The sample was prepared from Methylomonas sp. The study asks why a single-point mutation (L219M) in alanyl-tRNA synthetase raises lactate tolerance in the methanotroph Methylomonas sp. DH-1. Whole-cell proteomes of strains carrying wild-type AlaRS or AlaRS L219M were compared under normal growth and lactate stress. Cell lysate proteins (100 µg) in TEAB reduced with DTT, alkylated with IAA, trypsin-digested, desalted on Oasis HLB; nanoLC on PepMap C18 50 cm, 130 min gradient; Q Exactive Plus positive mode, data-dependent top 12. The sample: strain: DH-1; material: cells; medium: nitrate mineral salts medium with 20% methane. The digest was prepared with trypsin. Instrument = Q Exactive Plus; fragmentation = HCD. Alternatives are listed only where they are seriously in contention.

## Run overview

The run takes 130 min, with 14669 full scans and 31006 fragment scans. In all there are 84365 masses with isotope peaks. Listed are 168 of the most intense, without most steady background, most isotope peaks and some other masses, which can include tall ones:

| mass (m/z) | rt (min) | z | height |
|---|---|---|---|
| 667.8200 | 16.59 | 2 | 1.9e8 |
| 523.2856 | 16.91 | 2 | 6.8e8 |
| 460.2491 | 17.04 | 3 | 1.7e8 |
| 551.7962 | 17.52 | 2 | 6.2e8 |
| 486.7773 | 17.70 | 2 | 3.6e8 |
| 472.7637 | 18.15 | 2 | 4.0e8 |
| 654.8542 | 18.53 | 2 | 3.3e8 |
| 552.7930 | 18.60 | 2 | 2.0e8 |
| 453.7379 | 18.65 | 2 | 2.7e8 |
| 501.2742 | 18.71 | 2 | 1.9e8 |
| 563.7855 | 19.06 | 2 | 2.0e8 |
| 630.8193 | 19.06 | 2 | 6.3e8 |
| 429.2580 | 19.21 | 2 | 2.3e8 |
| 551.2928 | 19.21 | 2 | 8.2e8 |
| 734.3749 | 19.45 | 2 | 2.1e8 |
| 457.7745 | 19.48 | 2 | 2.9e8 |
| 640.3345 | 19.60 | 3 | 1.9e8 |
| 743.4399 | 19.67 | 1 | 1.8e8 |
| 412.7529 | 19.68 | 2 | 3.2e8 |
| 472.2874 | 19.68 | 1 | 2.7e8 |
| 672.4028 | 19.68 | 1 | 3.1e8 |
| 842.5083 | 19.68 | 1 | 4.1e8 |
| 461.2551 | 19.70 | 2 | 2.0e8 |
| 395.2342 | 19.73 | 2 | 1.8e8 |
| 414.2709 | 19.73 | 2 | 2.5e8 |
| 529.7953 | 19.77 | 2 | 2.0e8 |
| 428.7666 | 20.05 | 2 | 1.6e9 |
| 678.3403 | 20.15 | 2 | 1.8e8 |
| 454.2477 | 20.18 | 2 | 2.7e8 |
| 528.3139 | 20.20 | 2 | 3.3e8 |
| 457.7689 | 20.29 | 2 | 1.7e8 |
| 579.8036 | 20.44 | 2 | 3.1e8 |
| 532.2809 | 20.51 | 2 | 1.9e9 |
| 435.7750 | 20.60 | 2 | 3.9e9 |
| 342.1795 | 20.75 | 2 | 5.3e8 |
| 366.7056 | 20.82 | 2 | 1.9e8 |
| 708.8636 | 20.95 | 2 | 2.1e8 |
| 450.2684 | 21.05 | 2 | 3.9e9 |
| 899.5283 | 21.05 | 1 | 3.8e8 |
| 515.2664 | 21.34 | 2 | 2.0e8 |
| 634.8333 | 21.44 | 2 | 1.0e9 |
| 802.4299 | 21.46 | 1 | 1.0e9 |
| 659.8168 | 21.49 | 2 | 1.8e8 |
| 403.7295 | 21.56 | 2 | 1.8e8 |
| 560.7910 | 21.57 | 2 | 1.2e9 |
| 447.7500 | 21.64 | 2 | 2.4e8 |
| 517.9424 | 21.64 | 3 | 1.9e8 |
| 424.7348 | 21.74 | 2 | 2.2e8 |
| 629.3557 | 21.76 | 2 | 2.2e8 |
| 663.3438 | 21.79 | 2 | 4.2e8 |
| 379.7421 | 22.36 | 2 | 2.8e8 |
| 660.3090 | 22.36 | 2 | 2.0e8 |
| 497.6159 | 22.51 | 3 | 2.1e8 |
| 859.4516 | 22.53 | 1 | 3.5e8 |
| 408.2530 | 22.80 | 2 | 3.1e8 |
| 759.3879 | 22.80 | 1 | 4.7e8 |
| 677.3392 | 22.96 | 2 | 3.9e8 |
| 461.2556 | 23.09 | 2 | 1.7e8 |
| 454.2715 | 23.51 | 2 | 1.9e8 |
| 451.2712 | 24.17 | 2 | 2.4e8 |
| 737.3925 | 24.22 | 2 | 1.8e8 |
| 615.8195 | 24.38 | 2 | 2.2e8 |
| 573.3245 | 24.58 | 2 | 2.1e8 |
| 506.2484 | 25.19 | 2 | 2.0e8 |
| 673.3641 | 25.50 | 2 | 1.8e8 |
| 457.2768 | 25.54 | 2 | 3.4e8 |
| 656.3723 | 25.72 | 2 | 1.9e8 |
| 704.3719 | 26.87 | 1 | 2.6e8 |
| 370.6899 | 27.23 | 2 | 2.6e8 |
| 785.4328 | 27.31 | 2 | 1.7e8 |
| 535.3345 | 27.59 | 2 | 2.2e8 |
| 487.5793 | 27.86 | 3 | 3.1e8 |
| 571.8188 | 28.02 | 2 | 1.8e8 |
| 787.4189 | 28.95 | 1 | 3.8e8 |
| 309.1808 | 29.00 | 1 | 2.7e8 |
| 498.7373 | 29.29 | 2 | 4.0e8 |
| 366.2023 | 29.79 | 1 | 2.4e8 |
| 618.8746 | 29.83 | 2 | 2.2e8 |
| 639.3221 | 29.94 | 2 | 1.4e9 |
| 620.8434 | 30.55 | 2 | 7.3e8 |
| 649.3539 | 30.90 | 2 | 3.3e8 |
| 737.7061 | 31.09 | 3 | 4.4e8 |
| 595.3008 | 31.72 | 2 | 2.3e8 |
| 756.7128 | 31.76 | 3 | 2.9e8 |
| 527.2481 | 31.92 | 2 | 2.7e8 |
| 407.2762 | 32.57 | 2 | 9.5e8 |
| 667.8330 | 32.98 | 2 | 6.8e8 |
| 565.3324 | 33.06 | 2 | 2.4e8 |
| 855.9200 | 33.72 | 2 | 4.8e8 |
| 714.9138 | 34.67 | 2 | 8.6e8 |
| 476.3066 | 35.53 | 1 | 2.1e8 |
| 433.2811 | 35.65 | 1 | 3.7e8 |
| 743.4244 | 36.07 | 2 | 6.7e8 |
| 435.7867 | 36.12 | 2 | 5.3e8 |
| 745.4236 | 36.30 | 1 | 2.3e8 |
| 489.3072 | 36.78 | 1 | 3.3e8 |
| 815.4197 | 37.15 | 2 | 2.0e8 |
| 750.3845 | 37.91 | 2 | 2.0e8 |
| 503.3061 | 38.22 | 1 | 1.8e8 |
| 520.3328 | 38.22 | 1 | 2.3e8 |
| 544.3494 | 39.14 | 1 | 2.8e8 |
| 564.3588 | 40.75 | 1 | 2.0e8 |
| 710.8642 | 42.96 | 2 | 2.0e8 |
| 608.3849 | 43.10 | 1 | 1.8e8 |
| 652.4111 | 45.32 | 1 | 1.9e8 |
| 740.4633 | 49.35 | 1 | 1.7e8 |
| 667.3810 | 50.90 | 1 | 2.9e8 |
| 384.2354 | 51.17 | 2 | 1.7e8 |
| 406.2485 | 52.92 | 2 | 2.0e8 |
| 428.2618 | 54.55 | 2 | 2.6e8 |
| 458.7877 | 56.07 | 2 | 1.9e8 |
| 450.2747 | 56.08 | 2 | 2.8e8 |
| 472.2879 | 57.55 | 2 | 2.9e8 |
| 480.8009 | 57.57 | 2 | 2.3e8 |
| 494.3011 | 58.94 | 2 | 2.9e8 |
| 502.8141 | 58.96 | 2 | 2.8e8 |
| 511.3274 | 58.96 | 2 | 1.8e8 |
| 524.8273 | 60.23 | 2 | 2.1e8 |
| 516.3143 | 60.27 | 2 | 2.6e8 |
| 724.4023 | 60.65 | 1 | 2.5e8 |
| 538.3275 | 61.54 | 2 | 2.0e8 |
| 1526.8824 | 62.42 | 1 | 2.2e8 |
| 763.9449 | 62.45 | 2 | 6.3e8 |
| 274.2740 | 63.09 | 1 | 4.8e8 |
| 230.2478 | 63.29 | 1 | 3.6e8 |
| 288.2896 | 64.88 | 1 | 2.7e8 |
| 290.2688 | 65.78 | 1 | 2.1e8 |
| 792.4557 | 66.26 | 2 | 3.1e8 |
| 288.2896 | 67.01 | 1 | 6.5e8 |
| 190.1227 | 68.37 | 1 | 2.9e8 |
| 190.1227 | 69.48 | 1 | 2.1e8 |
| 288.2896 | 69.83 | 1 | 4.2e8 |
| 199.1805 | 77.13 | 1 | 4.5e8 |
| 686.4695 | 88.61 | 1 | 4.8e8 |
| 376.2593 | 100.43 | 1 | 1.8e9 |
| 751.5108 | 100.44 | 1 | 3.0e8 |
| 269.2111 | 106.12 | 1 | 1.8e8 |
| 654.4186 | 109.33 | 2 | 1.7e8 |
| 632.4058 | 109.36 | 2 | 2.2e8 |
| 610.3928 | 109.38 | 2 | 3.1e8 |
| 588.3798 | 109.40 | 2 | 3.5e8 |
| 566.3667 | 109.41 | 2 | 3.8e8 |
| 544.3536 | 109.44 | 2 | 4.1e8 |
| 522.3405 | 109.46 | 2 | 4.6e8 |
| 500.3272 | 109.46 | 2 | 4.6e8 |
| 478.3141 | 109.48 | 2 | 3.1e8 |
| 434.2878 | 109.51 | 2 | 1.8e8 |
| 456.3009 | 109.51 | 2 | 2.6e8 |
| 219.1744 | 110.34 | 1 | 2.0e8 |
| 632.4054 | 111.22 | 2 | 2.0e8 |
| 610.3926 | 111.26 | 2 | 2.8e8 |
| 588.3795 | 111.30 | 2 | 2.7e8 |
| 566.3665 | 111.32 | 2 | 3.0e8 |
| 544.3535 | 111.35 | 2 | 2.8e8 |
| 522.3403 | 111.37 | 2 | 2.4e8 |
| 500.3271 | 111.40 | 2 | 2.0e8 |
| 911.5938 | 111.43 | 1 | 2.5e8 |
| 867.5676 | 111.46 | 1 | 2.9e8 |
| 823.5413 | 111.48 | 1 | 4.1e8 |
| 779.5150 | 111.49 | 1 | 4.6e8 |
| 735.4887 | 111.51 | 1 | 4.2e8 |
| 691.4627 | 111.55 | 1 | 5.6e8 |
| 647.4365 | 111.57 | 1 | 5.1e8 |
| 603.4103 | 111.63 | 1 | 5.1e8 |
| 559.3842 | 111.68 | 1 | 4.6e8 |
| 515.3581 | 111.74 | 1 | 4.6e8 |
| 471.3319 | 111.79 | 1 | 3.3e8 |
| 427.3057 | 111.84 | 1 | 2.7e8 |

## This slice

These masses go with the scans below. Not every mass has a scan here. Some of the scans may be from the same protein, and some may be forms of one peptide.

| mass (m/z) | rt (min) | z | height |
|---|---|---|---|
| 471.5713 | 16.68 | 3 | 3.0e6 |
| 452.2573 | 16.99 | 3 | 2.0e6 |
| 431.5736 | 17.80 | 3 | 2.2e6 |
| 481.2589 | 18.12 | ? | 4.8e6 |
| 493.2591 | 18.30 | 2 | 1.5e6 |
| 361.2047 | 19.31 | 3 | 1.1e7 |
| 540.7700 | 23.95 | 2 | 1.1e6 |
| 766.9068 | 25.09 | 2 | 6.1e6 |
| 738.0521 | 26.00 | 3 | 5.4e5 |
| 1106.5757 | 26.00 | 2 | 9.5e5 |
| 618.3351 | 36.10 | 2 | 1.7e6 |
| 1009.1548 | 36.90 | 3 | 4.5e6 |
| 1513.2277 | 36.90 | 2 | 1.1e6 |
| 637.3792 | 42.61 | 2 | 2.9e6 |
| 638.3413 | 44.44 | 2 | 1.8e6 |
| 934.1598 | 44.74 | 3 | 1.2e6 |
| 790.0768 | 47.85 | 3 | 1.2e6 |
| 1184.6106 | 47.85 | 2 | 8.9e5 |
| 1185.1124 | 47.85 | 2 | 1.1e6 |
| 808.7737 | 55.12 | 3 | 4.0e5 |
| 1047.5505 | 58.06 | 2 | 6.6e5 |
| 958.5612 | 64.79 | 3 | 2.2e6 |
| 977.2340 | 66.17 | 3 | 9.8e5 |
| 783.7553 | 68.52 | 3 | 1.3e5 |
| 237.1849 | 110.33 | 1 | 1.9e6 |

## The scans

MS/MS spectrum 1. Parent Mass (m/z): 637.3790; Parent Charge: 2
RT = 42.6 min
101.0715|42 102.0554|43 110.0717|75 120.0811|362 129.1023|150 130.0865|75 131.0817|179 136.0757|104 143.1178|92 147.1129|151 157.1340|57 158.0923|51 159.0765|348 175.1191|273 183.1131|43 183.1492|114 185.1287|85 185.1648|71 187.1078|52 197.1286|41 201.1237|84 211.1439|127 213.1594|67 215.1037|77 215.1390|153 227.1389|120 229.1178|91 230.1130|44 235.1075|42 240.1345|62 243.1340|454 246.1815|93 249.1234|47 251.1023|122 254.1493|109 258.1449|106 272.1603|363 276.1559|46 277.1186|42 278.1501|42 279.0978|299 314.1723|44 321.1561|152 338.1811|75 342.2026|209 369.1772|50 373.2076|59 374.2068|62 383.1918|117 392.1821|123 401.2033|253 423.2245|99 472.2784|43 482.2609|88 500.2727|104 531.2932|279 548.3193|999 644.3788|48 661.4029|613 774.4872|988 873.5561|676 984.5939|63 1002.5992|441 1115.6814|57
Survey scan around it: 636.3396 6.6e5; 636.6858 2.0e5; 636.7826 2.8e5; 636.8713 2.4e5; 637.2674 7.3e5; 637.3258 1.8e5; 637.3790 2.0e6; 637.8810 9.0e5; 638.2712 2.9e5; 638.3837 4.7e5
Candidates, best first: {"SALEVLIPIYR": 0.99}
From: Aerotaxis receptor Aer (A1507_06710, A0A177NPZ4, Methylomonas koyamae)
Peak labels:
y1 +R 175.1191
y2 +Y 338.1811
y4 +PI 548.3193
y5 +I 661.4029
y6 +L 774.4872
y7 +V 873.5561
y8 +E 1002.5992
y9 +L 1115.6814
b2 +SA 159.0765
b3 +L 272.1603
b4 +E 401.2033
b5 +V 500.2727
y1-17 158.0923
y2-17 321.1561
y4-17 531.2932
y5-17 644.3788
y8-18 984.5939
b3-18 254.1493
b4-18 383.1918
b5-18 482.2609
a2 131.0817
a4 373.2076
a5 472.2784
AL-28 internal 157.1340
IP-28 internal 183.1492
AL internal 185.1287
VL-28 internal 185.1648
EV-28 internal 201.1237
IP internal 211.1439
VL internal 213.1594
LE-28 internal 215.1390
EV internal 229.1178
LE internal 243.1340
ALE internal 314.1723
LEV internal 342.2026
PIY internal 374.2068
imm(E) 102.0554
imm(Y) 136.0757

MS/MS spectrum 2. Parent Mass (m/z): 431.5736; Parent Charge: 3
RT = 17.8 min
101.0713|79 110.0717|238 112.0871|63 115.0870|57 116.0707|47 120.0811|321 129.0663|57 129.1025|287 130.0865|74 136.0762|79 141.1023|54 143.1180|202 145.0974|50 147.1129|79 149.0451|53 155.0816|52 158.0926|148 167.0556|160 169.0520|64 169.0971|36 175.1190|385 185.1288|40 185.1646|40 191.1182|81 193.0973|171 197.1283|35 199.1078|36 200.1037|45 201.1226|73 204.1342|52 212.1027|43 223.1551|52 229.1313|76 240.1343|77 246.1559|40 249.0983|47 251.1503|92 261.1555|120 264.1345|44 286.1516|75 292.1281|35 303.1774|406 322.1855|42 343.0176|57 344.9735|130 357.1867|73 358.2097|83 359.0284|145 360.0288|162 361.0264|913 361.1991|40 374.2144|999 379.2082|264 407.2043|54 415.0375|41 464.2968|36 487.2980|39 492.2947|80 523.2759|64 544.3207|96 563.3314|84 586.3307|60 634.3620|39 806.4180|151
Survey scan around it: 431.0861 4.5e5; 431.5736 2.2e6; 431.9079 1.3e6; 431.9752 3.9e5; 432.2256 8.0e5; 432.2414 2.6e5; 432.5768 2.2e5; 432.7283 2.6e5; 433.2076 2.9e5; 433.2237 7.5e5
Candidates, best first: {"LQHLAADGIAGAR": 0.99}
From: Peptidoglycan-binding protein (A1507_07025, A0A177NR69, Methylomonas koyamae)
Peak labels:
y1 +R 175.1190
y2 +A 246.1559
y3 +G 303.1774
y4 +A 374.2144
y5 +I 487.2980
y6 +G 544.3207
b3 +LQH 379.2082
b4 +L 492.2947
b5 +A 563.3314
b6 +A 634.3620
b8 +DG 806.4180
y1-17 158.0926
y2-17 229.1313
y3-17 286.1516
y4-17 357.1867
b3-18 361.1991
a4 464.2968
AG internal 129.0663
LA internal 185.1288
AGA internal 200.1037
HL-28 internal 223.1551
HL internal 251.1503
HLA internal 322.1855
imm(Q) 101.0713
imm(H) 110.0717
imm(R-17) 112.0871

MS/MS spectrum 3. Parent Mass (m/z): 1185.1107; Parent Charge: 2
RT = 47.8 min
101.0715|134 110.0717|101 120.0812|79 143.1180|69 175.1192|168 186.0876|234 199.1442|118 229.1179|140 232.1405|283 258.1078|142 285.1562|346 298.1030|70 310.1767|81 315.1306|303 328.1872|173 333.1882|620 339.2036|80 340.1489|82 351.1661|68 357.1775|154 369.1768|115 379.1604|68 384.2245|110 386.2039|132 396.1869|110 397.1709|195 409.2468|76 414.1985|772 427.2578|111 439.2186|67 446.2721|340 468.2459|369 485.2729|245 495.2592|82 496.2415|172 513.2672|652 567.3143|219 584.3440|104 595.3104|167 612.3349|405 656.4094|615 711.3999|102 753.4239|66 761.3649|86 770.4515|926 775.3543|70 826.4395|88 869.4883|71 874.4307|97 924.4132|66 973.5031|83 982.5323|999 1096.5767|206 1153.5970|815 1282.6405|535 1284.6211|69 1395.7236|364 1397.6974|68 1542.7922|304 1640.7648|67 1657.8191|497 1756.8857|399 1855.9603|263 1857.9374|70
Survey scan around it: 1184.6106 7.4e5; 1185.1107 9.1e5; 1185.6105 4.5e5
Candidates, best first: {"VGQEVVVDFLEGNPDNPIITGR isolated at M+1": 0.99}
From: Type VI secretion protein ImpA (A1356_18415, A0AA91I3T9, Methylomonas koyamae)
Peak labels:
y1 +R 175.1192
y2 +G 232.1405
y3 +T 333.1882
y4 +I 446.2721
y6 +PI 656.4094
y7 +N 770.4515
y9 +PD 982.5323
y10 +N 1096.5767
y11 +G 1153.5970
y12 +E 1282.6405
y13 +L 1395.7236
y14 +F 1542.7922
y15 +D 1657.8191
y16 +V 1756.8857
y17 +V 1855.9603
b3 +VGQ 285.1562
b4 +E 414.1985
b5 +V 513.2672
b6 +V 612.3349
b7 +V 711.3999
b9 +DF 973.5031
y7-17 753.4239
b4-18 396.1869
b4-17 397.1709
b5-18 495.2592
b5-17 496.2415
b6-17 595.3104
a4 386.2039
a5 485.2729
a6 584.3440
GQ internal 186.0876
VV internal 199.1442
EV internal 229.1179
QE internal 258.1078
EVV-18 internal 310.1767
GQE internal 315.1306
EVV internal 328.1872
QEV internal 357.1775
EVVV internal 427.2578
imm(Q) 101.0715
imm(F) 120.0812

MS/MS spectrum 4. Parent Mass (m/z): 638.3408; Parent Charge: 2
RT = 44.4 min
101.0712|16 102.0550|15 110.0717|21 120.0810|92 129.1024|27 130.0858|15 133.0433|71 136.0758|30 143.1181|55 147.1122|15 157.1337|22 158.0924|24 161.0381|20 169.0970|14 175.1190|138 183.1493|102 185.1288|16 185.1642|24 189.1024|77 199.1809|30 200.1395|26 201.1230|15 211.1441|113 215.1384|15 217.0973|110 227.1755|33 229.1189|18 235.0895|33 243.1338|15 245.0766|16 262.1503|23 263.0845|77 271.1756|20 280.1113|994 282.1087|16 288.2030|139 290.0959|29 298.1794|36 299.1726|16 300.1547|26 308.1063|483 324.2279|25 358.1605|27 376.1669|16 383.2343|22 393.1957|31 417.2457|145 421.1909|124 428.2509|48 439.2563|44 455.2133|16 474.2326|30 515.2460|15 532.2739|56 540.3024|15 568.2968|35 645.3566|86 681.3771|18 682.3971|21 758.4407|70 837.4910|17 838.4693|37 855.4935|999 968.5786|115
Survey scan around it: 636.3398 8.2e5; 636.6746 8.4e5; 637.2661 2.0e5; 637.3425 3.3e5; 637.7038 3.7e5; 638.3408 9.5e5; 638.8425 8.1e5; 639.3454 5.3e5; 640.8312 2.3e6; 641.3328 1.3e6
Candidates, best first: {"C(+57.02)FIPLIDELR": 0.99}
From: Type VI secretion protein (A1356_09505, A0AA91DEL5, Methylomonas koyamae)
Peak labels:
y1 +R 175.1190
y2 +L 288.2030
y3 +E 417.2457
y4 +D 532.2739
y5 +I 645.3566
y6 +L 758.4407
y7 +P 855.4935
y7(2+) 428.2509
y8 +I 968.5786
b2 +C(+57.02)F 308.1063
b3 +I 421.1909
y1-17 158.0924
y2-17 271.1756
y4-17 515.2460
y7-18 837.4910
y7-17 838.4693
b2-18 290.0959
a1 133.0433
a2 280.1113
a3 393.1957
IP-28 internal 183.1493
LI-28 internal 199.1809
ID-28 internal 201.1230
IP internal 211.1441
EL-28 internal 215.1384
LI internal 227.1755
ID internal 229.1189
EL internal 243.1338
DE internal 245.0766
IPL internal 324.2279
IDE internal 358.1605
PLID internal 439.2563
PLIDE internal 568.2968
PLIDEL internal 681.3771
imm(E) 102.0550
imm(F) 120.0810

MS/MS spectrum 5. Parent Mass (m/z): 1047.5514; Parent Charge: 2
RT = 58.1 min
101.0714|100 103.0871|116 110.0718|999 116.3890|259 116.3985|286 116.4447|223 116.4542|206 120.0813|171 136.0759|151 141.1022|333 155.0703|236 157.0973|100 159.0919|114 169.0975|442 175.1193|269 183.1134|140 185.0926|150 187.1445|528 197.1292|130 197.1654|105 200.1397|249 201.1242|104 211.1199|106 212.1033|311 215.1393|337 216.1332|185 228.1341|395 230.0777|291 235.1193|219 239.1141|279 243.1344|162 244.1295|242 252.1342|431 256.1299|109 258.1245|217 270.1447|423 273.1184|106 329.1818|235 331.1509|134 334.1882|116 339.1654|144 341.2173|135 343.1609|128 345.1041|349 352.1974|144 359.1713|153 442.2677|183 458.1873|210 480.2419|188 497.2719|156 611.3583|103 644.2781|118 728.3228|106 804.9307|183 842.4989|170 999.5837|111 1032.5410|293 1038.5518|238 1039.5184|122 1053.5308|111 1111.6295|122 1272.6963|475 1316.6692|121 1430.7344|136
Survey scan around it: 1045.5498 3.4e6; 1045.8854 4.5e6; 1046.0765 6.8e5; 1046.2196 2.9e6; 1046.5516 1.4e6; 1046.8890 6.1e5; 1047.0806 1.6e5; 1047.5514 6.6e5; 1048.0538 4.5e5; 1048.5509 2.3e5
Candidates, best first: {"AWLEYSAPAFDAALGELLR isolated at M+1": 0.25, "SLQRSDVIRAEYLSAETR": 0.05}
From: Peptidoglycan-binding protein (A1507_07025, A0A177NR69, Methylomonas koyamae), if the peptide is right
Peak labels (first sequence):
y1 +R 175.1193
y8 842.4989
y12 1272.6963
b2 +AW 258.1245
imm(F) 120.0813
imm(Y) 136.0759
imm(W) 159.0919

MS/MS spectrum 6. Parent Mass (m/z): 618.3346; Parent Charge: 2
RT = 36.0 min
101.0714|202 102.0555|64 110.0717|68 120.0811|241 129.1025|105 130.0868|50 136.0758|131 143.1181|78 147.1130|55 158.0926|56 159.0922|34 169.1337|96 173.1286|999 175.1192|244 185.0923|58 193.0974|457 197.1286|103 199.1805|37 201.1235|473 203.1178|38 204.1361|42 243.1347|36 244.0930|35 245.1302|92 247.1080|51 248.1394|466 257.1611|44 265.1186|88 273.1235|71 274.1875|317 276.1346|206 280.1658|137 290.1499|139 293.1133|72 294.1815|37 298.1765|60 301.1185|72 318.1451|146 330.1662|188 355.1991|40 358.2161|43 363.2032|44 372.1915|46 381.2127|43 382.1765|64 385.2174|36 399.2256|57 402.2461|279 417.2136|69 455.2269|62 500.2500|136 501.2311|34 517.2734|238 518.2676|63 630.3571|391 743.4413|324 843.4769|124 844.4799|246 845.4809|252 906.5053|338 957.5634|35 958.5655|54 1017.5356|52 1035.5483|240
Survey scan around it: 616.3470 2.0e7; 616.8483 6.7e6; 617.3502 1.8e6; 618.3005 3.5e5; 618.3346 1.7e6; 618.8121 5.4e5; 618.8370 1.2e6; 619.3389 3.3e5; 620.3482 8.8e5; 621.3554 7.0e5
Candidates, best first: {"SLEYLLDQVR": 0.99}
From: Aerotaxis receptor Aer (A1507_06710, A0A177NPZ4, Methylomonas koyamae)
Peak labels:
y1 +R 175.1192
y2 +V 274.1875
y3 +Q 402.2461
y4 +D 517.2734
y5 +L 630.3571
y6 +L 743.4413
y7 +Y 906.5053
y8 +E 1035.5483
b2 +SL 201.1235
b3 +E 330.1662
y1-17 158.0926
y2-17 257.1611
y3-17 385.2174
y4-17 500.2500
y8-18 1017.5356
a2 173.1286
LE internal 243.1347
DQ internal 244.0930
EY-28 internal 265.1186
EY internal 293.1133
imm(Q) 101.0714
imm(E) 102.0555
imm(Y) 136.0758

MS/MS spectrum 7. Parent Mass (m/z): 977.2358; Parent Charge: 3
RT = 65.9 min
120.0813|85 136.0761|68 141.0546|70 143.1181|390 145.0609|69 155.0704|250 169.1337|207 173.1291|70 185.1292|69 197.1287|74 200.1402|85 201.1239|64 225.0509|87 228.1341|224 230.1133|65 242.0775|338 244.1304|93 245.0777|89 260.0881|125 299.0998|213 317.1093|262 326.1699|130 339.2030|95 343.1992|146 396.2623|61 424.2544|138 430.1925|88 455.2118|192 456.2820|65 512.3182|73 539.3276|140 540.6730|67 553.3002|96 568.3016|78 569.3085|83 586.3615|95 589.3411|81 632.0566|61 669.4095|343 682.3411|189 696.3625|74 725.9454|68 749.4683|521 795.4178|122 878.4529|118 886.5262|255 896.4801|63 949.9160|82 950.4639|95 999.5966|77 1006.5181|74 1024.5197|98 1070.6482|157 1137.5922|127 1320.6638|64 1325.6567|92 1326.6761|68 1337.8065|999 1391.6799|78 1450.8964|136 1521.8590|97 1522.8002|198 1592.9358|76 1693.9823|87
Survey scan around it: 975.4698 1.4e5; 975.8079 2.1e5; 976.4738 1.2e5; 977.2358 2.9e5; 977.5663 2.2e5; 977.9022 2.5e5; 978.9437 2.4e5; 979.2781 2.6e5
Candidates, best first: {"(+57.02)-IGPVEEITQLVTAALPGIAIHPLPVAPR": 0.75}
From: Type VI secretion protein (A1356_09505, A0AA91DEL5, Methylomonas koyamae), if the peptide is right
Peak labels:
y5 539.3276
y7 +PL 749.4683
y8 +H 886.5262
y9 +I 999.5966
y10 +A 1070.6482
y13 +PGI 1337.8065
y13(2+) 669.4095
y14 +L 1450.8964
y14(2+) 725.9454
y16 +AA 1592.9358
y17 +T 1693.9823
b2 +(+57.02)-IG 228.1341
b4 +PV 424.2544
b5 +E 553.3002
b6 +E 682.3411
b7 +I 795.4178
b8 +T 896.4801
b9 +Q 1024.5197
b8-18 878.4529
b9-18 1006.5181
a1 143.1181
a2 200.1402
a4 396.2623
PV-28 internal 169.1337
VT-28 internal 173.1291
AL internal 185.1292
PV internal 197.1287
VT internal 201.1239
TQ internal 230.1133
TAA internal 244.1304
PVE internal 326.1699
ALPG internal 339.2030
ITQ internal 343.1992
PVEE internal 455.2118
ITQL internal 456.2820
PVEEI internal 568.3016

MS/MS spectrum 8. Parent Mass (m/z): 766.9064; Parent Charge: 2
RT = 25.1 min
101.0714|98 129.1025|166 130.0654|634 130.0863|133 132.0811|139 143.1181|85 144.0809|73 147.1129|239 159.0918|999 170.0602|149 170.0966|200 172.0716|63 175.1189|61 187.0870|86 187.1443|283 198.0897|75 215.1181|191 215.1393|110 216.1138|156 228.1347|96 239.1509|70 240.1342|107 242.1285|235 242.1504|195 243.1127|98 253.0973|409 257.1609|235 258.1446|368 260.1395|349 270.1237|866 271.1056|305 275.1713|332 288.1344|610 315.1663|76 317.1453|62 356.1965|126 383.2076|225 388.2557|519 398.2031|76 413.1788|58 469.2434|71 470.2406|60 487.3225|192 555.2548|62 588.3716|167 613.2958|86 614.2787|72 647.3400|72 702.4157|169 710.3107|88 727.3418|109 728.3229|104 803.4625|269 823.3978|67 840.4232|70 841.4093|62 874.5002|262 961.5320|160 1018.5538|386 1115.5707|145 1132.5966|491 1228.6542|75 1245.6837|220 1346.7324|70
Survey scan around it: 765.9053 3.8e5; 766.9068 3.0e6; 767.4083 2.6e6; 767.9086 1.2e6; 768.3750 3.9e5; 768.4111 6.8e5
Candidates, best first: {"WTINGSATNTVIQK": 0.99}
From: Uncharacterized protein (A1356_20995, A0A291ILZ6, Methylomonas koyamae)
Peak labels:
y1 +K 147.1129
y2 +Q 275.1713
y3 +I 388.2557
y4 +V 487.3225
y5 +T 588.3716
y6 +N 702.4157
y7 +T 803.4625
y8 +A 874.5002
y9 +S 961.5320
y10 +G 1018.5538
y11 +N 1132.5966
y12 +I 1245.6837
y13 +T 1346.7324
b2 +WT 288.1344
y1-18 129.1025
y1-17 130.0863
y2-18 257.1609
y2-17 258.1446
y11-17 1115.5707
y12-17 1228.6542
b2-18 270.1237
b3-18 383.2076
b5-17 555.2548
a2 260.1395
NG internal 172.0716
TI-28 internal 187.1443
TI internal 215.1393
IN internal 228.1347
IQ internal 242.1504
NTV internal 315.1663
TNT internal 317.1453
imm(Q) 101.0714
imm(W) 159.0918

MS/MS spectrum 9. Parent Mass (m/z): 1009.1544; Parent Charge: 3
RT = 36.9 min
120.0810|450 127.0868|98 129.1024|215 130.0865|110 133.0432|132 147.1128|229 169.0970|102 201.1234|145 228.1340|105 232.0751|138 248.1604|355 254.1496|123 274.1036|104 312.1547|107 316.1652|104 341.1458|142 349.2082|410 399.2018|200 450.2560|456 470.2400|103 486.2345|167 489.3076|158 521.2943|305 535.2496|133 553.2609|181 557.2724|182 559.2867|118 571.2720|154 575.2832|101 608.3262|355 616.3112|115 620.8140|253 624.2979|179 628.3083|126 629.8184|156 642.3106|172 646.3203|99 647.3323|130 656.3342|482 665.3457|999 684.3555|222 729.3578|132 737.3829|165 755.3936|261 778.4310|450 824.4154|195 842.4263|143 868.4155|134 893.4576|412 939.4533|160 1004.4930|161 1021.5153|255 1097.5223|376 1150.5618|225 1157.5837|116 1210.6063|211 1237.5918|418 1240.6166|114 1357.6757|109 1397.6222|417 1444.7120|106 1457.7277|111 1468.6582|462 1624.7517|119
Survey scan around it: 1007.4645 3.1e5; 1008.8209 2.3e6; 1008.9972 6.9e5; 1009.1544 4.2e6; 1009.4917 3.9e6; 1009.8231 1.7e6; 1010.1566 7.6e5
Candidates, best first: {"ISEGPSLASPAFTAAGVAC(+57.02)SEQDLGSATTTK isolated at M+1": 0.99}
From: Uncharacterized protein (A1356_20995, A0A291ILZ6, Methylomonas koyamae)
Peak labels:
y1 +K 147.1128
y2 +T 248.1604
y3 +T 349.2082
y4 +T 450.2560
y5 +A 521.2943
y6 +S 608.3262
y7 +G 665.3457
y8 +L 778.4310
y9 +D 893.4576
y10 +Q 1021.5153
y11 +E 1150.5618
y12 +S 1237.5918
y13 +C(+57.02) 1397.6222
y14 +A 1468.6582
y16 +GV 1624.7517
b2 +IS 201.1234
b6 571.2720
b7 +L 684.3555
b8 +A 755.3936
b9 +S 842.4263
b12 +PAF 1157.5837
b16 1457.7277
y1-18 129.1024
y1-17 130.0865
y7-18 647.3323
y10-17 1004.4930
b3-18 312.1547
b6-18 553.2609
b8-18 737.3829
b9-18 824.4154
b13-18 1240.6166
PA internal 169.0970
AGV internal 228.1340
AC(+57.02) internal 232.0751
SEG internal 274.1036
PAF internal 316.1652
PAFTAA internal 559.2867
imm(F) 120.0810
imm(C(cam)) 133.0432

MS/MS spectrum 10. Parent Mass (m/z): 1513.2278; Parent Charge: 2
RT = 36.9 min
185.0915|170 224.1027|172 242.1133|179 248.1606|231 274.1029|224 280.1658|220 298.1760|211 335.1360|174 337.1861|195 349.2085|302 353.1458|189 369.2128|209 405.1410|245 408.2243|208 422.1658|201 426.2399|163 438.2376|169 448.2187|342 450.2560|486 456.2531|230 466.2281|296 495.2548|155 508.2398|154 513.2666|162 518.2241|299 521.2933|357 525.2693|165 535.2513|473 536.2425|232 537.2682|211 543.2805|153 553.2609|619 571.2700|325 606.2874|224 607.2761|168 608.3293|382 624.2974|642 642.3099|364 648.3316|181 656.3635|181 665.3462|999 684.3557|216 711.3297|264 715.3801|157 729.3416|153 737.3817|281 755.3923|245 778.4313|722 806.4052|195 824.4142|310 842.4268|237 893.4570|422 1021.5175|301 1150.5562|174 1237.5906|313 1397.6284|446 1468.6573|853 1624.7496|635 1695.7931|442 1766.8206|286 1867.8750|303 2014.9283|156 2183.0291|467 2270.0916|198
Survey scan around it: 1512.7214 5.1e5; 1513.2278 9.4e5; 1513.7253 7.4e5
Candidates, best first: {"ISEGPSLASPAFTAAGVAC(+57.02)SEQDLGSATTTK isolated at M+1": 0.99}
From: Uncharacterized protein (A1356_20995, A0A291ILZ6, Methylomonas koyamae)
Peak labels:
y2 +TK 248.1606
y3 +T 349.2085
y4 +T 450.2560
y5 +A 521.2933
y6 +S 608.3293
y7 +G 665.3462
y8 +L 778.4313
y9 +D 893.4570
y10 +Q 1021.5175
y11 +E 1150.5562
y12 +S 1237.5906
y13 +C(+57.02) 1397.6284
y14 +A 1468.6573
y16 +GV 1624.7496
y17 +A 1695.7931
y18 +A 1766.8206
y19 +T 1867.8750
y20 +F 2014.9283
y22 +PA 2183.0291
b6 571.2700
b7 +L 684.3557
b8 +A 755.3923
b9 +S 842.4268
b5-18 466.2281
b6-18 553.2609
b8-18 737.3817
b9-18 824.4142
a6 543.2805
a7 656.3635
PS internal 185.0915
GPS-18 internal 224.1027
GPS internal 242.1133
SEG internal 274.1029
PSL-18 internal 280.1658
PSL internal 298.1760
PSLA internal 369.2128

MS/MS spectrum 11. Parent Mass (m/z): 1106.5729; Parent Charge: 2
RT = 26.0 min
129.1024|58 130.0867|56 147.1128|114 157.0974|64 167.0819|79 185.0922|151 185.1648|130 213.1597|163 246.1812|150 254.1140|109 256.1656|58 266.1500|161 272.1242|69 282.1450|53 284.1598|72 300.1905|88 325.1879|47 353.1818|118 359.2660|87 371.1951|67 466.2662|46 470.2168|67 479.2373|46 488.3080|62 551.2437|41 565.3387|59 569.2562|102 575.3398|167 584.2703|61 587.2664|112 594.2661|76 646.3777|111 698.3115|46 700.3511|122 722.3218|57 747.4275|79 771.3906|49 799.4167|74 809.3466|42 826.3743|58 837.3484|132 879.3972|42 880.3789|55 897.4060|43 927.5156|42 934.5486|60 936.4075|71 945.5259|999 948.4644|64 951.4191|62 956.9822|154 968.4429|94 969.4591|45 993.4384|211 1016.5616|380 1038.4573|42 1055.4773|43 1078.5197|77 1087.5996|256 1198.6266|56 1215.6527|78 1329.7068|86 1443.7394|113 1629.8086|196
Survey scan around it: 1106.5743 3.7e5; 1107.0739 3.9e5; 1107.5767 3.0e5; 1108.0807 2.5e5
Candidates, best first: {"VLSPSVGENNQAAPTTASEIVK": 0.99}
From: Type VI secretion protein ImpA (A1356_18415, A0AA91I3T9, Methylomonas koyamae)
Peak labels:
y1 +K 147.1128
y2 +V 246.1812
y3 +I 359.2660
y4 +E 488.3080
y5 +S 575.3398
y6 +A 646.3777
y7 +T 747.4275
y9 +PT 945.5259
y10 +A 1016.5616
y11 +A 1087.5996
y12 +Q 1215.6527
y13 +N 1329.7068
y14 +N 1443.7394
y16 +GE 1629.8086
y19(2+) +PSV 956.9822
b2 +VL 213.1597
b3 +S 300.1905
y1-18 129.1024
y1-17 130.0867
y9-18 927.5156
y12-17 1198.6266
y19-17(2+) 948.4644
b5-18 466.2662
b6-18 565.3387
a2 185.1648
VG internal 157.0974
SP-18 internal 167.0819
SP internal 185.0922
SPS-18 internal 254.1140
PSV-18 internal 266.1500
SPS internal 272.1242
PSV internal 284.1598
SPSV internal 371.1951
PSVGEN internal 584.2703
PTTASE internal 587.2664

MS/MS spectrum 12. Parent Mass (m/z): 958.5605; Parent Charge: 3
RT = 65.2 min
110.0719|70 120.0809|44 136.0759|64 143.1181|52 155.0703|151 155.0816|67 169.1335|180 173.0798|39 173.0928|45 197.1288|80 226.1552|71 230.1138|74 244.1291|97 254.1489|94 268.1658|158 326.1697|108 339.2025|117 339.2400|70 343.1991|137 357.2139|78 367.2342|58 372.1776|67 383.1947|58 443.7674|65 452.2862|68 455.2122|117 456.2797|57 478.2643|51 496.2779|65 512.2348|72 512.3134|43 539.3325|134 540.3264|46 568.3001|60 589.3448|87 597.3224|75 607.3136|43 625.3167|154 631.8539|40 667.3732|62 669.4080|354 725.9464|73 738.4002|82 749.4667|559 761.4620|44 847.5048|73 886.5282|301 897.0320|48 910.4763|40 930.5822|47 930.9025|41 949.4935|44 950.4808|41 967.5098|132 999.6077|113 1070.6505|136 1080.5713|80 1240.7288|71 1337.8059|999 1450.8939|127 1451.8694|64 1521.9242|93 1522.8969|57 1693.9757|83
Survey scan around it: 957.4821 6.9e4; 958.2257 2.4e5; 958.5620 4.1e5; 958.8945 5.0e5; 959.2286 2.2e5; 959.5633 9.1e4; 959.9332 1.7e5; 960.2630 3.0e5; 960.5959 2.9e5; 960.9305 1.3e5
Candidates, best first: {"IGPVEEITQLVTAALPGIAIHPLPVAPR isolated at M+1": 0.99}
From: Type VI secretion protein (A1356_09505, A0AA91DEL5, Methylomonas koyamae)
Peak labels:
y5 539.3325
y7 +PL 749.4667
y8 +H 886.5282
y8(2+) 443.7674
y9 +I 999.6077
y10 +A 1070.6505
y13 +PGI 1337.8059
y13(2+) 669.4080
y14 +L 1450.8939
y14(2+) 725.9464
y15 +A 1521.9242
y15(2+) 761.4620
y17(2+) +TA 847.5048
y18(2+) +V 897.0320
b3 +IGP 268.1658
b4 +V 367.2342
b5 +E 496.2779
b6 +E 625.3167
b7 +I 738.4002
b9 +TQ 967.5098
b5-18 478.2643
b6-18 607.3136
b9-18 949.4935
b9-17 950.4808
a2 143.1181
a4 339.2400
a6 597.3224
GP internal 155.0816
PV-28 internal 169.1335
TA internal 173.0928
PV internal 197.1288
TQ internal 230.1138
TAA internal 244.1291
GPV internal 254.1489
PVE internal 326.1697
ALPG internal 339.2025
ITQ internal 343.1991
TAAL internal 357.2139
EEI internal 372.1776
GPVE internal 383.1947
PGIAI internal 452.2862
PVEE internal 455.2122
ITQL internal 456.2797
PVEEI internal 568.3001
PGIAIH internal 589.3448
imm(H) 110.0719

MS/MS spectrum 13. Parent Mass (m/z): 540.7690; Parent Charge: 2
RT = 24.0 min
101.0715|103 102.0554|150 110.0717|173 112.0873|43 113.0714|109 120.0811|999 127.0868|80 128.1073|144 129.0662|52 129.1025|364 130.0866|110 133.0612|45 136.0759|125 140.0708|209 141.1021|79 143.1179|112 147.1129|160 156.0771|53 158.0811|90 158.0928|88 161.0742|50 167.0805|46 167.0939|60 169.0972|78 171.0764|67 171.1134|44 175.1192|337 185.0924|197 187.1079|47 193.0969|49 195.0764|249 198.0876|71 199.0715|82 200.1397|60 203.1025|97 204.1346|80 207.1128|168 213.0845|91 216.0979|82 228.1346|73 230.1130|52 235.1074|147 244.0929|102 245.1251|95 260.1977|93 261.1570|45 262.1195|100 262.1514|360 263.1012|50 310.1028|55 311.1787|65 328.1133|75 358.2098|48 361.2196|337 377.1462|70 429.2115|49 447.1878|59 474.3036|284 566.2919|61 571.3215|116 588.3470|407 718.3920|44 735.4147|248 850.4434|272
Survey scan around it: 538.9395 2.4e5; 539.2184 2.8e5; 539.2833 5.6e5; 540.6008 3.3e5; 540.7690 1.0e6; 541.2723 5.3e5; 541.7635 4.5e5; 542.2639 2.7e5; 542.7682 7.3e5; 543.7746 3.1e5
Candidates, best first: {"ETDFNLVSR": 0.99}
From: Type VI secretion protein ImpA (A1356_18415, A0AA91I3T9, Methylomonas koyamae)
Peak labels:
y1 +R 175.1192
y2 +S 262.1514
y3 +V 361.2196
y4 +L 474.3036
y5 +N 588.3470
y6 +F 735.4147
y7 +D 850.4434
y1-17 158.0928
y2-17 245.1251
y5-17 571.3215
y6-17 718.3920
b2-18 213.0845
b3-18 328.1133
a1 102.0554
a2 203.1025
VS-18 internal 169.0972
VS internal 187.1079
NL-28 internal 200.1397
NL internal 228.1346
DF-28 internal 235.1074
FN internal 262.1195
DF internal 263.1012
DFN internal 377.1462
imm(R-17) 112.0873
imm(F) 120.0811

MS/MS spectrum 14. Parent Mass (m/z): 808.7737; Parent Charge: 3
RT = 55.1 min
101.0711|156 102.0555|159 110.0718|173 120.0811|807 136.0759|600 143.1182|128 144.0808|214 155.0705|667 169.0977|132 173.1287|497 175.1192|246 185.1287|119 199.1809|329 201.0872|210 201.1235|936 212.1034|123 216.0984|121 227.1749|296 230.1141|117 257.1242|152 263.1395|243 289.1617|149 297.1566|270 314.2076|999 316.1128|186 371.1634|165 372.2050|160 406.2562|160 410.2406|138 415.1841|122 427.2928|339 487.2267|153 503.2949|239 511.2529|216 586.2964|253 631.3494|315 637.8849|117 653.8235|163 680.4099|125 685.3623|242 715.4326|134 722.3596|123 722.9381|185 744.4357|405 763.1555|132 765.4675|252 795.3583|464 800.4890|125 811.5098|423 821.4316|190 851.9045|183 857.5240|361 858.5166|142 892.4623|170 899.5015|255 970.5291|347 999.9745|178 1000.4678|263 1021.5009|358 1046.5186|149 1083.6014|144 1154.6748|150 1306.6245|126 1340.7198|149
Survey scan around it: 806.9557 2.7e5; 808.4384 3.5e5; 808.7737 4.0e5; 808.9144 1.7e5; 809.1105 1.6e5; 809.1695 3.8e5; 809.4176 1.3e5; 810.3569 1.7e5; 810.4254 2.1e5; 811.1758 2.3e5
Candidates, best first: {"VAGASHGAAVAEVADFLLLQTINR isolated at M+1": 0.90}
From: Type VI secretion protein (A1356_09505, A0AA91DEL5, Methylomonas koyamae)
Peak labels:
y1 +R 175.1192
y2 +N 289.1617
y4 +TI 503.2949
y5 +Q 631.3494
y6 +L 744.4357
y7 +L 857.5240
b9 722.3596
b10 +V 821.4316
b11 +A 892.4623
b12 +E 1021.5009
b12(2+) 511.2529
b15 +VAD 1306.6245
b15(2+) 653.8235
a2 143.1182
GAS internal 216.0984
EVAD internal 415.1841
imm(Q) 101.0711
imm(E) 102.0555
imm(H) 110.0718
imm(F) 120.0811

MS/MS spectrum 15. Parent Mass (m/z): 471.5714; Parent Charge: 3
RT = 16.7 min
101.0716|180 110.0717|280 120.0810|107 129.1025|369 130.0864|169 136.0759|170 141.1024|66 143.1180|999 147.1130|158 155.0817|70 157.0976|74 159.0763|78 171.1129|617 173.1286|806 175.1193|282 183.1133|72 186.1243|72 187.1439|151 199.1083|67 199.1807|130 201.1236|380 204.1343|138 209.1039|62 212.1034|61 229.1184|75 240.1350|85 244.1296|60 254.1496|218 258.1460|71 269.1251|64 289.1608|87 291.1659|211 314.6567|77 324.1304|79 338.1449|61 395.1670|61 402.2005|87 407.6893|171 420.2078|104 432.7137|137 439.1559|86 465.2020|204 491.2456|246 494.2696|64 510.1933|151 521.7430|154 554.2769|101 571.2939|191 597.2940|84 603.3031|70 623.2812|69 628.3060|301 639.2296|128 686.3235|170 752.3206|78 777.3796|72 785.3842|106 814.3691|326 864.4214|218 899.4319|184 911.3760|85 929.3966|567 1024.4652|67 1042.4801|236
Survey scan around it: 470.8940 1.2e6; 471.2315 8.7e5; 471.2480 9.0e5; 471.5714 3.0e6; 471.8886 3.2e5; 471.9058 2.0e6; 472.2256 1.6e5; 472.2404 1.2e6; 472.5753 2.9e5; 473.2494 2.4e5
Candidates, best first: {"VASLIDGEHAESGK": 0.99}
From: Type VI secretion protein ImpA (A1356_18415, A0AA91I3T9, Methylomonas koyamae)
Peak labels:
y1 +K 147.1130
y2 +G 204.1343
y3 +S 291.1659
y4 +E 420.2078
y5 +A 491.2456
y6 +H 628.3060
y6(2+) 314.6567
y8 +GE 814.3691
y8(2+) 407.6893
y9 +D 929.3966
y9(2+) 465.2020
y10 +I 1042.4801
y10(2+) 521.7430
b2 +VA 171.1129
b3 +S 258.1460
y1-18 129.1025
y1-17 130.0864
y2-18 186.1243
y4-18 402.2005
y10-18 1024.4652
b3-18 240.1350
a2 143.1180
AS internal 159.0763
SL-28 internal 173.1286
SL-18 internal 183.1133
SL internal 201.1236
HA internal 209.1039
ID internal 229.1184
GEH internal 324.1304
EHA internal 338.1449
GEHA internal 395.1670
DGEH internal 439.1559
imm(H) 110.0717

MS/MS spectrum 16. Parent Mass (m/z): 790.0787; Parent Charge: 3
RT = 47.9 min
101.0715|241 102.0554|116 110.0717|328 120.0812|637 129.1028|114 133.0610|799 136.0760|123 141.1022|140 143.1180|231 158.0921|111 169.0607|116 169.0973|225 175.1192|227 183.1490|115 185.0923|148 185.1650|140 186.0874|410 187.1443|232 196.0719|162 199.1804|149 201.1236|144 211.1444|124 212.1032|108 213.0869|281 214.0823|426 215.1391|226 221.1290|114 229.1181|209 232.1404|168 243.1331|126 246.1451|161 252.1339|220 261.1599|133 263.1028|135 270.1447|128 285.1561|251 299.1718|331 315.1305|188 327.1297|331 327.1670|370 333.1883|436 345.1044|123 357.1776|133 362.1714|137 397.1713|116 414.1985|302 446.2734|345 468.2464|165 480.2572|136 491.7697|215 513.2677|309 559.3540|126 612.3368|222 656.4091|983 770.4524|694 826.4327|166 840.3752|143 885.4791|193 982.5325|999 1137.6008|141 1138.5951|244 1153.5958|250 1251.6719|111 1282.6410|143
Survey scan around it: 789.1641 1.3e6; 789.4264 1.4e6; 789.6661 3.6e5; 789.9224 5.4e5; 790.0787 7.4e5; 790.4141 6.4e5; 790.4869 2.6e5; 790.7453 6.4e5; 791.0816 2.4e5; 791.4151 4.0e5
Candidates, best first: {"VGQEVVVDFLEGNPDNPIITGR": 0.99}
From: Type VI secretion protein ImpA (A1356_18415, A0AA91I3T9, Methylomonas koyamae)
Peak labels:
y1 +R 175.1192
y2 +G 232.1404
y3 +T 333.1883
y4 +I 446.2734
y5 +I 559.3540
y6 +P 656.4091
y7 +N 770.4524
y8 +D 885.4791
y9 +P 982.5325
y9(2+) 491.7697
y11 +GN 1153.5958
y12 +E 1282.6410
b3 +VGQ 285.1561
b4 +E 414.1985
b5 +V 513.2677
b6 +V 612.3368
b8 +VD 826.4327
y1-17 158.0921
b4-17 397.1713
a2 129.1028
PI-28 internal 183.1490
PD-28 internal 185.0923
GQ internal 186.0874
IT-28 internal 187.1443
EV-28 internal 201.1236
PI internal 211.1444
NP internal 212.1032
PD internal 213.0869
IT internal 215.1391
EV internal 229.1181
LE internal 243.1331
FL internal 261.1599
DF internal 263.1028
GQE internal 315.1305
NPD internal 327.1297
QEV internal 357.1776
VDF internal 362.1714
imm(Q) 101.0715
imm(E) 102.0554
imm(F) 120.0812

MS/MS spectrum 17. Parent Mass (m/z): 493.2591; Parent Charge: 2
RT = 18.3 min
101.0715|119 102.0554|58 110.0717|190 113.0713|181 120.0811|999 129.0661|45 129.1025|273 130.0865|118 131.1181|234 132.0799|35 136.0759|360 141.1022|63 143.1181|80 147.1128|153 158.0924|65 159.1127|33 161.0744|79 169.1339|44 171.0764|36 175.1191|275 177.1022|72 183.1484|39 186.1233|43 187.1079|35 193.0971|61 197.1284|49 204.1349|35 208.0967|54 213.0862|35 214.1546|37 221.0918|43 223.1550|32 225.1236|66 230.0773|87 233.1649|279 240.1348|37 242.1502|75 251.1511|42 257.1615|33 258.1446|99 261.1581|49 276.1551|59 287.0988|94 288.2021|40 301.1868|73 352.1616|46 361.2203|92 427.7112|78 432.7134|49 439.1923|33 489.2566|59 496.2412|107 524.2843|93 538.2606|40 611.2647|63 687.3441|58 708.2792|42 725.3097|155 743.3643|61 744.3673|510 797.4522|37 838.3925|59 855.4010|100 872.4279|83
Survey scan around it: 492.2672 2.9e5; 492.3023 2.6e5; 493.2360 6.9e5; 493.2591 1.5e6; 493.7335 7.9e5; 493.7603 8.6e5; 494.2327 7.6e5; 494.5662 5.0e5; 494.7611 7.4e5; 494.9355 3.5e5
Candidates, best first: {"LQGYYSVR": 0.99}
From: Aerotaxis receptor Aer (A1507_06710, A0A177NPZ4, Methylomonas koyamae)
Peak labels:
y1 +R 175.1191
y3 +SV 361.2203
y4 +Y 524.2843
y5 +Y 687.3441
y6 +G 744.3673
y7 +Q 872.4279
b2 +LQ 242.1502
y1-17 158.0924
y2-17 257.1615
y7-17 855.4010
y7-18(2+) 427.7112
b2-17 225.1236
a2 214.1546
imm(Q) 101.0715
imm(Y) 136.0759

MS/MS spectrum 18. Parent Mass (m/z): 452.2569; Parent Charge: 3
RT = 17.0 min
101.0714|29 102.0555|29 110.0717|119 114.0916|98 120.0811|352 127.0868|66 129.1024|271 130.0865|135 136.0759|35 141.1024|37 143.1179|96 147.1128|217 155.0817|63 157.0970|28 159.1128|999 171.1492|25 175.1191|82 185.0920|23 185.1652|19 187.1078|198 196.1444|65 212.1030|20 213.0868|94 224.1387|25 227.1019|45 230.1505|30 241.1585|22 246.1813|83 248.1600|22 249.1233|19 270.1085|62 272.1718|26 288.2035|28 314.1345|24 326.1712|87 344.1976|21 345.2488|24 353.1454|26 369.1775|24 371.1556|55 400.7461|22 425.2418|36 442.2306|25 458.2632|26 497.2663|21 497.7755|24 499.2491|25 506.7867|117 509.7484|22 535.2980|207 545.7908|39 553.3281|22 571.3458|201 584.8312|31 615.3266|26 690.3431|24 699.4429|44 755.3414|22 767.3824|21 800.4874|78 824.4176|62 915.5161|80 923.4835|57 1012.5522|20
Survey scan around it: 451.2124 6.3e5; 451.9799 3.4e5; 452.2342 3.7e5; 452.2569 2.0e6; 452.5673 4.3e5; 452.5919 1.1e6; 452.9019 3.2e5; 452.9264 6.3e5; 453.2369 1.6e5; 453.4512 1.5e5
Candidates, best first: {"SVVGPDTKPEVVK": 0.99}
From: Uncharacterized protein (A1356_18405, A0A177N7V8, Methylomonas koyamae)
Peak labels:
y1 +K 147.1128
y2 +V 246.1813
y3 +V 345.2488
y5 +PE 571.3458
y6 +K 699.4429
y7 +T 800.4874
y7(2+) 400.7461
y8 +D 915.5161
y8(2+) 458.2632
y9(2+) +P 506.7867
y10(2+) +G 535.2980
y11(2+) +V 584.8312
b2 +SV 187.1078
y1-18 129.1024
y1-17 130.0865
y5-18 553.3281
a2 159.1128
GP-28 internal 127.0868
GP internal 155.0817
VG internal 157.0970
PD-28 internal 185.0920
PD internal 213.0868
PE internal 227.1019
TK internal 230.1505
GPD internal 270.1085
PDT internal 314.1345
PEV internal 326.1712
VGPD internal 369.1775
GPDT internal 371.1556
PEVV internal 425.2418
PDTK internal 442.2306
imm(E) 102.0555

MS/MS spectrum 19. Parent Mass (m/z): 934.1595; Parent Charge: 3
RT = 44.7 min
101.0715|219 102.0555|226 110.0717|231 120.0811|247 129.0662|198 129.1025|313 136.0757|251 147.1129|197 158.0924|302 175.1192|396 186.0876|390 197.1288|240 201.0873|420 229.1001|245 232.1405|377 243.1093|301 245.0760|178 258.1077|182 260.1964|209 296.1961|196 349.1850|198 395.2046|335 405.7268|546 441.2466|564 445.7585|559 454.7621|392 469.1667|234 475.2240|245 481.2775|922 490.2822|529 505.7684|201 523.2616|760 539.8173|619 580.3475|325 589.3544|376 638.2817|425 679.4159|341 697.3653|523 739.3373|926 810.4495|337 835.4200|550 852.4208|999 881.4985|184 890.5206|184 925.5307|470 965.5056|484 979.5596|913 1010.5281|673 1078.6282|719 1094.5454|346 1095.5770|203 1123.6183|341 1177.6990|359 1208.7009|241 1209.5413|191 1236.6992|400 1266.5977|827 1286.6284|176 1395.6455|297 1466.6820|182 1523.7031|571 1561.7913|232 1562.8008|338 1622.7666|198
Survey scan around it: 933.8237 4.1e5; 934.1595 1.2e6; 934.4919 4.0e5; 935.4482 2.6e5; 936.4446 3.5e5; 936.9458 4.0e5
Candidates, best first: {"VPVVQGVQTAVVVGAEGDEILTDQYGR isolated at M+1": 0.99}
From: Type VI secretion protein ImpA (A1356_18415, A0AA91I3T9, Methylomonas koyamae)
Peak labels:
y1 +R 175.1192
y2 +G 232.1405
y3 +Y 395.2046
y4 +Q 523.2616
y6 +TD 739.3373
y7 +L 852.4208
y8 +I 965.5056
y9 +E 1094.5454
y11 +GD 1266.5977
y12 +E 1395.6455
y13 +A 1466.6820
y14 +G 1523.7031
y15 +V 1622.7666
b2 +VP 197.1288
b3 +V 296.1961
b6 +VQG 580.3475
b7 +V 679.4159
b10 +QTA 979.5596
b11 +V 1078.6282
b12 +V 1177.6990
y1-17 158.0924
GA internal 129.0662
QG internal 186.0876
AE internal 201.0873
DE internal 245.0760
GAE internal 258.1077
PVVQG internal 481.2775
imm(Q) 101.0715
imm(E) 102.0555
imm(Y) 136.0757

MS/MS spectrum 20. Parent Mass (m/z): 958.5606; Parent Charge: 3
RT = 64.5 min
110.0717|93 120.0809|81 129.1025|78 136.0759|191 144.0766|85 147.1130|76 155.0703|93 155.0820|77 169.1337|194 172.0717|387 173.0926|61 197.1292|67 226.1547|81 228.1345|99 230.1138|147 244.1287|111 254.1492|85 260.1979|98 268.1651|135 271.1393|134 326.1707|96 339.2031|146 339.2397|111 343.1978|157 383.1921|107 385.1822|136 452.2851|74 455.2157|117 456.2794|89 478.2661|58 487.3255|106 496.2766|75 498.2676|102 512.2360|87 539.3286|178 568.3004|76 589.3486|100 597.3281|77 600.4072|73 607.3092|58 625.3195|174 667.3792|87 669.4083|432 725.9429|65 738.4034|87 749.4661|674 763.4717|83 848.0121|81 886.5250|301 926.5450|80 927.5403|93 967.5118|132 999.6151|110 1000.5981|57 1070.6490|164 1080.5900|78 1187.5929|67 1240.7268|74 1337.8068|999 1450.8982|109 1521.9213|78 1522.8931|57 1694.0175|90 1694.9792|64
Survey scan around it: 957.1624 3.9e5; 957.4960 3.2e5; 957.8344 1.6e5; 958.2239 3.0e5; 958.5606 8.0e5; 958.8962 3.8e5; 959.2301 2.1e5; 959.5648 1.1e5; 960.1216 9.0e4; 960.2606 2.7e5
Candidates, best first: {"IGPVEEITQLVTAALPGIAIHPLPVAPR isolated at M+1": 0.99}
From: Type VI secretion protein (A1356_09505, A0AA91DEL5, Methylomonas koyamae)
Peak labels:
y5 539.3286
y7 +PL 749.4661
y8 +H 886.5250
y9 +I 999.6151
y10 +A 1070.6490
y13 +PGI 1337.8068
y13(2+) 669.4083
y14 +L 1450.8982
y14(2+) 725.9429
y15 +A 1521.9213
y17 +TA 1694.0175
b3 +IGP 268.1651
b5 +VE 496.2766
b6 +E 625.3195
b7 +I 738.4034
b9 +TQ 967.5118
b10 +L 1080.5900
b5-18 478.2661
b6-18 607.3092
a6 597.3281
GP internal 155.0820
PV-28 internal 169.1337
TA internal 173.0926
PV internal 197.1292
TQ internal 230.1138
TAA internal 244.1287
GPV internal 254.1492
PVE internal 326.1707
ALPG internal 339.2031
ITQ internal 343.1978
GPVE internal 383.1921
PGIAI internal 452.2851
PVEE internal 455.2157
ITQL internal 456.2794
PVEEI internal 568.3004
PGIAIH internal 589.3486
imm(H) 110.0717

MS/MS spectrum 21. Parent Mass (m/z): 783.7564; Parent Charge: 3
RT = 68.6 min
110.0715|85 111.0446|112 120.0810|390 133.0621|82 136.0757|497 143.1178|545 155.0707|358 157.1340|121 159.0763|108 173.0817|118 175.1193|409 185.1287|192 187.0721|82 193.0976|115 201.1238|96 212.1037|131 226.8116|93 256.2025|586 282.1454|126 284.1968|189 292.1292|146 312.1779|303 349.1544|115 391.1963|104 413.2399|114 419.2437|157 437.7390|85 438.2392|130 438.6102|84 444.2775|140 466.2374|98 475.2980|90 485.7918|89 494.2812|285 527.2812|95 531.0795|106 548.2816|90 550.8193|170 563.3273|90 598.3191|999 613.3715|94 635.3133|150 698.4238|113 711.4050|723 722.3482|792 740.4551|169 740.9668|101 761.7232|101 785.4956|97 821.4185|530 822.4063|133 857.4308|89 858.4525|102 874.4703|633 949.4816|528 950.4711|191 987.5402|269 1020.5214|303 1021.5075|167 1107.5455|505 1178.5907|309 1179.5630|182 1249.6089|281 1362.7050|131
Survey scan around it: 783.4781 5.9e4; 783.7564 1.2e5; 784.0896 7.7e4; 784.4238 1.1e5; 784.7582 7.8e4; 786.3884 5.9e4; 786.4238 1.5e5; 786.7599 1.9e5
Candidates, best first: {"(+57.02)-LLENAIYILAASAQVSSEMLR": 0.60}
From: Type VI secretion protein (A1356_09505, A0AA91DEL5, Methylomonas koyamae), if the peptide is right
Peak labels:
y1 +R 175.1193
y3 +ML 419.2437
y4 +E 548.2816
y5 +S 635.3133
y6 +S 722.3482
y7 +V 821.4185
y8 +Q 949.4816
y9 +A 1020.5214
y10 +S 1107.5455
y11 +A 1178.5907
y12 +A 1249.6089
y13 +L 1362.7050
b2 +(+57.02)-LL 284.1968
b3 +E 413.2399
b4 +N 527.2812
b5 +A 598.3191
b6 +I 711.4050
b7 +Y 874.4703
b8 +I 987.5402
y8-18(2+) 466.2374
b7-17 857.4308
a1 143.1178
a2 256.2025
AI-28 internal 157.1340
AS internal 159.0763
AI internal 185.1287
imm(Y) 136.0757

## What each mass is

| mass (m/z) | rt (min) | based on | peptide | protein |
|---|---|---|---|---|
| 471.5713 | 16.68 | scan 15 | VASLIDGEHAESGK | Type VI secretion protein ImpA (A0AA91I3T9) |
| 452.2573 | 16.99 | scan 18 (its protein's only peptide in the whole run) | SVVGPDTKPEVVK | Uncharacterized protein (A0A177N7V8) (rests on one peptide) |
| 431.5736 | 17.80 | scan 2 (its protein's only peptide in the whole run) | LQHLAADGIAGAR | Peptidoglycan-binding protein (A0A177NR69) (rests on one peptide) |
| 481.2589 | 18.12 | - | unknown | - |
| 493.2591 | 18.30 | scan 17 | LQGYYSVR | Aerotaxis receptor Aer (A0A177NPZ4) |
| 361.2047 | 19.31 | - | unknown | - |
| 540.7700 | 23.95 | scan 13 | ETDFNLVSR | Type VI secretion protein ImpA (A0AA91I3T9) |
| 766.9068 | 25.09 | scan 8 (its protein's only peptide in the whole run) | WTINGSATNTVIQK | Uncharacterized protein (A0A291ILZ6) (rests on one peptide) |
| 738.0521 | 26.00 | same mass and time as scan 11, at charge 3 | VLSPSVGENNQAAPTTASEIVK | Type VI secretion protein ImpA (A0AA91I3T9) |
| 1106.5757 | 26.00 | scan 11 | VLSPSVGENNQAAPTTASEIVK | Type VI secretion protein ImpA (A0AA91I3T9) |
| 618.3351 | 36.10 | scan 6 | SLEYLLDQVR | Aerotaxis receptor Aer (A0A177NPZ4) |
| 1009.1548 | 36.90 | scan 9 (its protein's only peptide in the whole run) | ISEGPSLASPAFTAAGVAC(+57.02)SEQDLGSATTTK isolated at M+1 | Uncharacterized protein (A0A291ILZ6) (rests on one peptide) |
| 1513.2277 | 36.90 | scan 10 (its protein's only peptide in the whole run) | ISEGPSLASPAFTAAGVAC(+57.02)SEQDLGSATTTK isolated at M+1 | Uncharacterized protein (A0A291ILZ6) (rests on one peptide) |
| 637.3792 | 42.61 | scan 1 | SALEVLIPIYR | Aerotaxis receptor Aer (A0A177NPZ4) |
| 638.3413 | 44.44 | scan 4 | C(+57.02)FIPLIDELR | Type VI secretion protein (A0AA91DEL5) |
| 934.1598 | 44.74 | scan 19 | VPVVQGVQTAVVVGAEGDEILTDQYGR isolated at M+1 | Type VI secretion protein ImpA (A0AA91I3T9) |
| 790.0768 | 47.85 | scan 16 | VGQEVVVDFLEGNPDNPIITGR | Type VI secretion protein ImpA (A0AA91I3T9) |
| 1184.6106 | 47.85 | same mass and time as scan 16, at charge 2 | VGQEVVVDFLEGNPDNPIITGR | Type VI secretion protein ImpA (A0AA91I3T9) |
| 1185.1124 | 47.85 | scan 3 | VGQEVVVDFLEGNPDNPIITGR isolated at M+1 | Type VI secretion protein ImpA (A0AA91I3T9) |
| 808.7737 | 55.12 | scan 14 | VAGASHGAAVAEVADFLLLQTINR isolated at M+1 | Type VI secretion protein (A0AA91DEL5) |
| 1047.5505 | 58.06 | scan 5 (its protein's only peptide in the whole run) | AWLEYSAPAFDAALGELLR isolated at M+1 (only a guess) | Peptidoglycan-binding protein (A0A177NR69), if the peptide is right (rests on one peptide) |
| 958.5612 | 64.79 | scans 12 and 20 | IGPVEEITQLVTAALPGIAIHPLPVAPR isolated at M+1 | Type VI secretion protein (A0AA91DEL5) |
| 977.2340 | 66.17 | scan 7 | (+57.02)-IGPVEEITQLVTAALPGIAIHPLPVAPR (uncertain) | Type VI secretion protein (A0AA91DEL5), if the peptide is right |
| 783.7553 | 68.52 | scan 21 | (+57.02)-LLENAIYILAASAQVSSEMLR (uncertain) | Type VI secretion protein (A0AA91DEL5), if the peptide is right |
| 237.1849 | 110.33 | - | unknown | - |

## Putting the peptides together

- Scans 1, 6 and 17: 3 peptides of Aerotaxis receptor Aer (A1507_06710, A0A177NPZ4, Methylomonas koyamae). These scans cover residues 109-116, 122-132 and 150-159 of its 179 residues.
- Scans 3, 11, 13, 15, 16 and 19: 5 peptides of Type VI secretion protein ImpA (A1356_18415, A0AA91I3T9, Methylomonas koyamae). These scans cover residues 111-132, 161-169, 253-266, 373-399 and 439-460 of its 664 residues.
- Scans 4, 12, 14 and 20: 3 peptides of Type VI secretion protein (A1356_09505, A0AA91DEL5, Methylomonas koyamae). These scans cover residues 221-244, 298-307 and 369-396 of its 446 residues. Scans 7 and 21 may belong here too.
- Scans 8, 9 and 10: 2 peptides of Uncharacterized protein (A1356_20995, A0A291ILZ6, Methylomonas koyamae). These scans cover residues 44-74 and 140-153 of its 158 residues.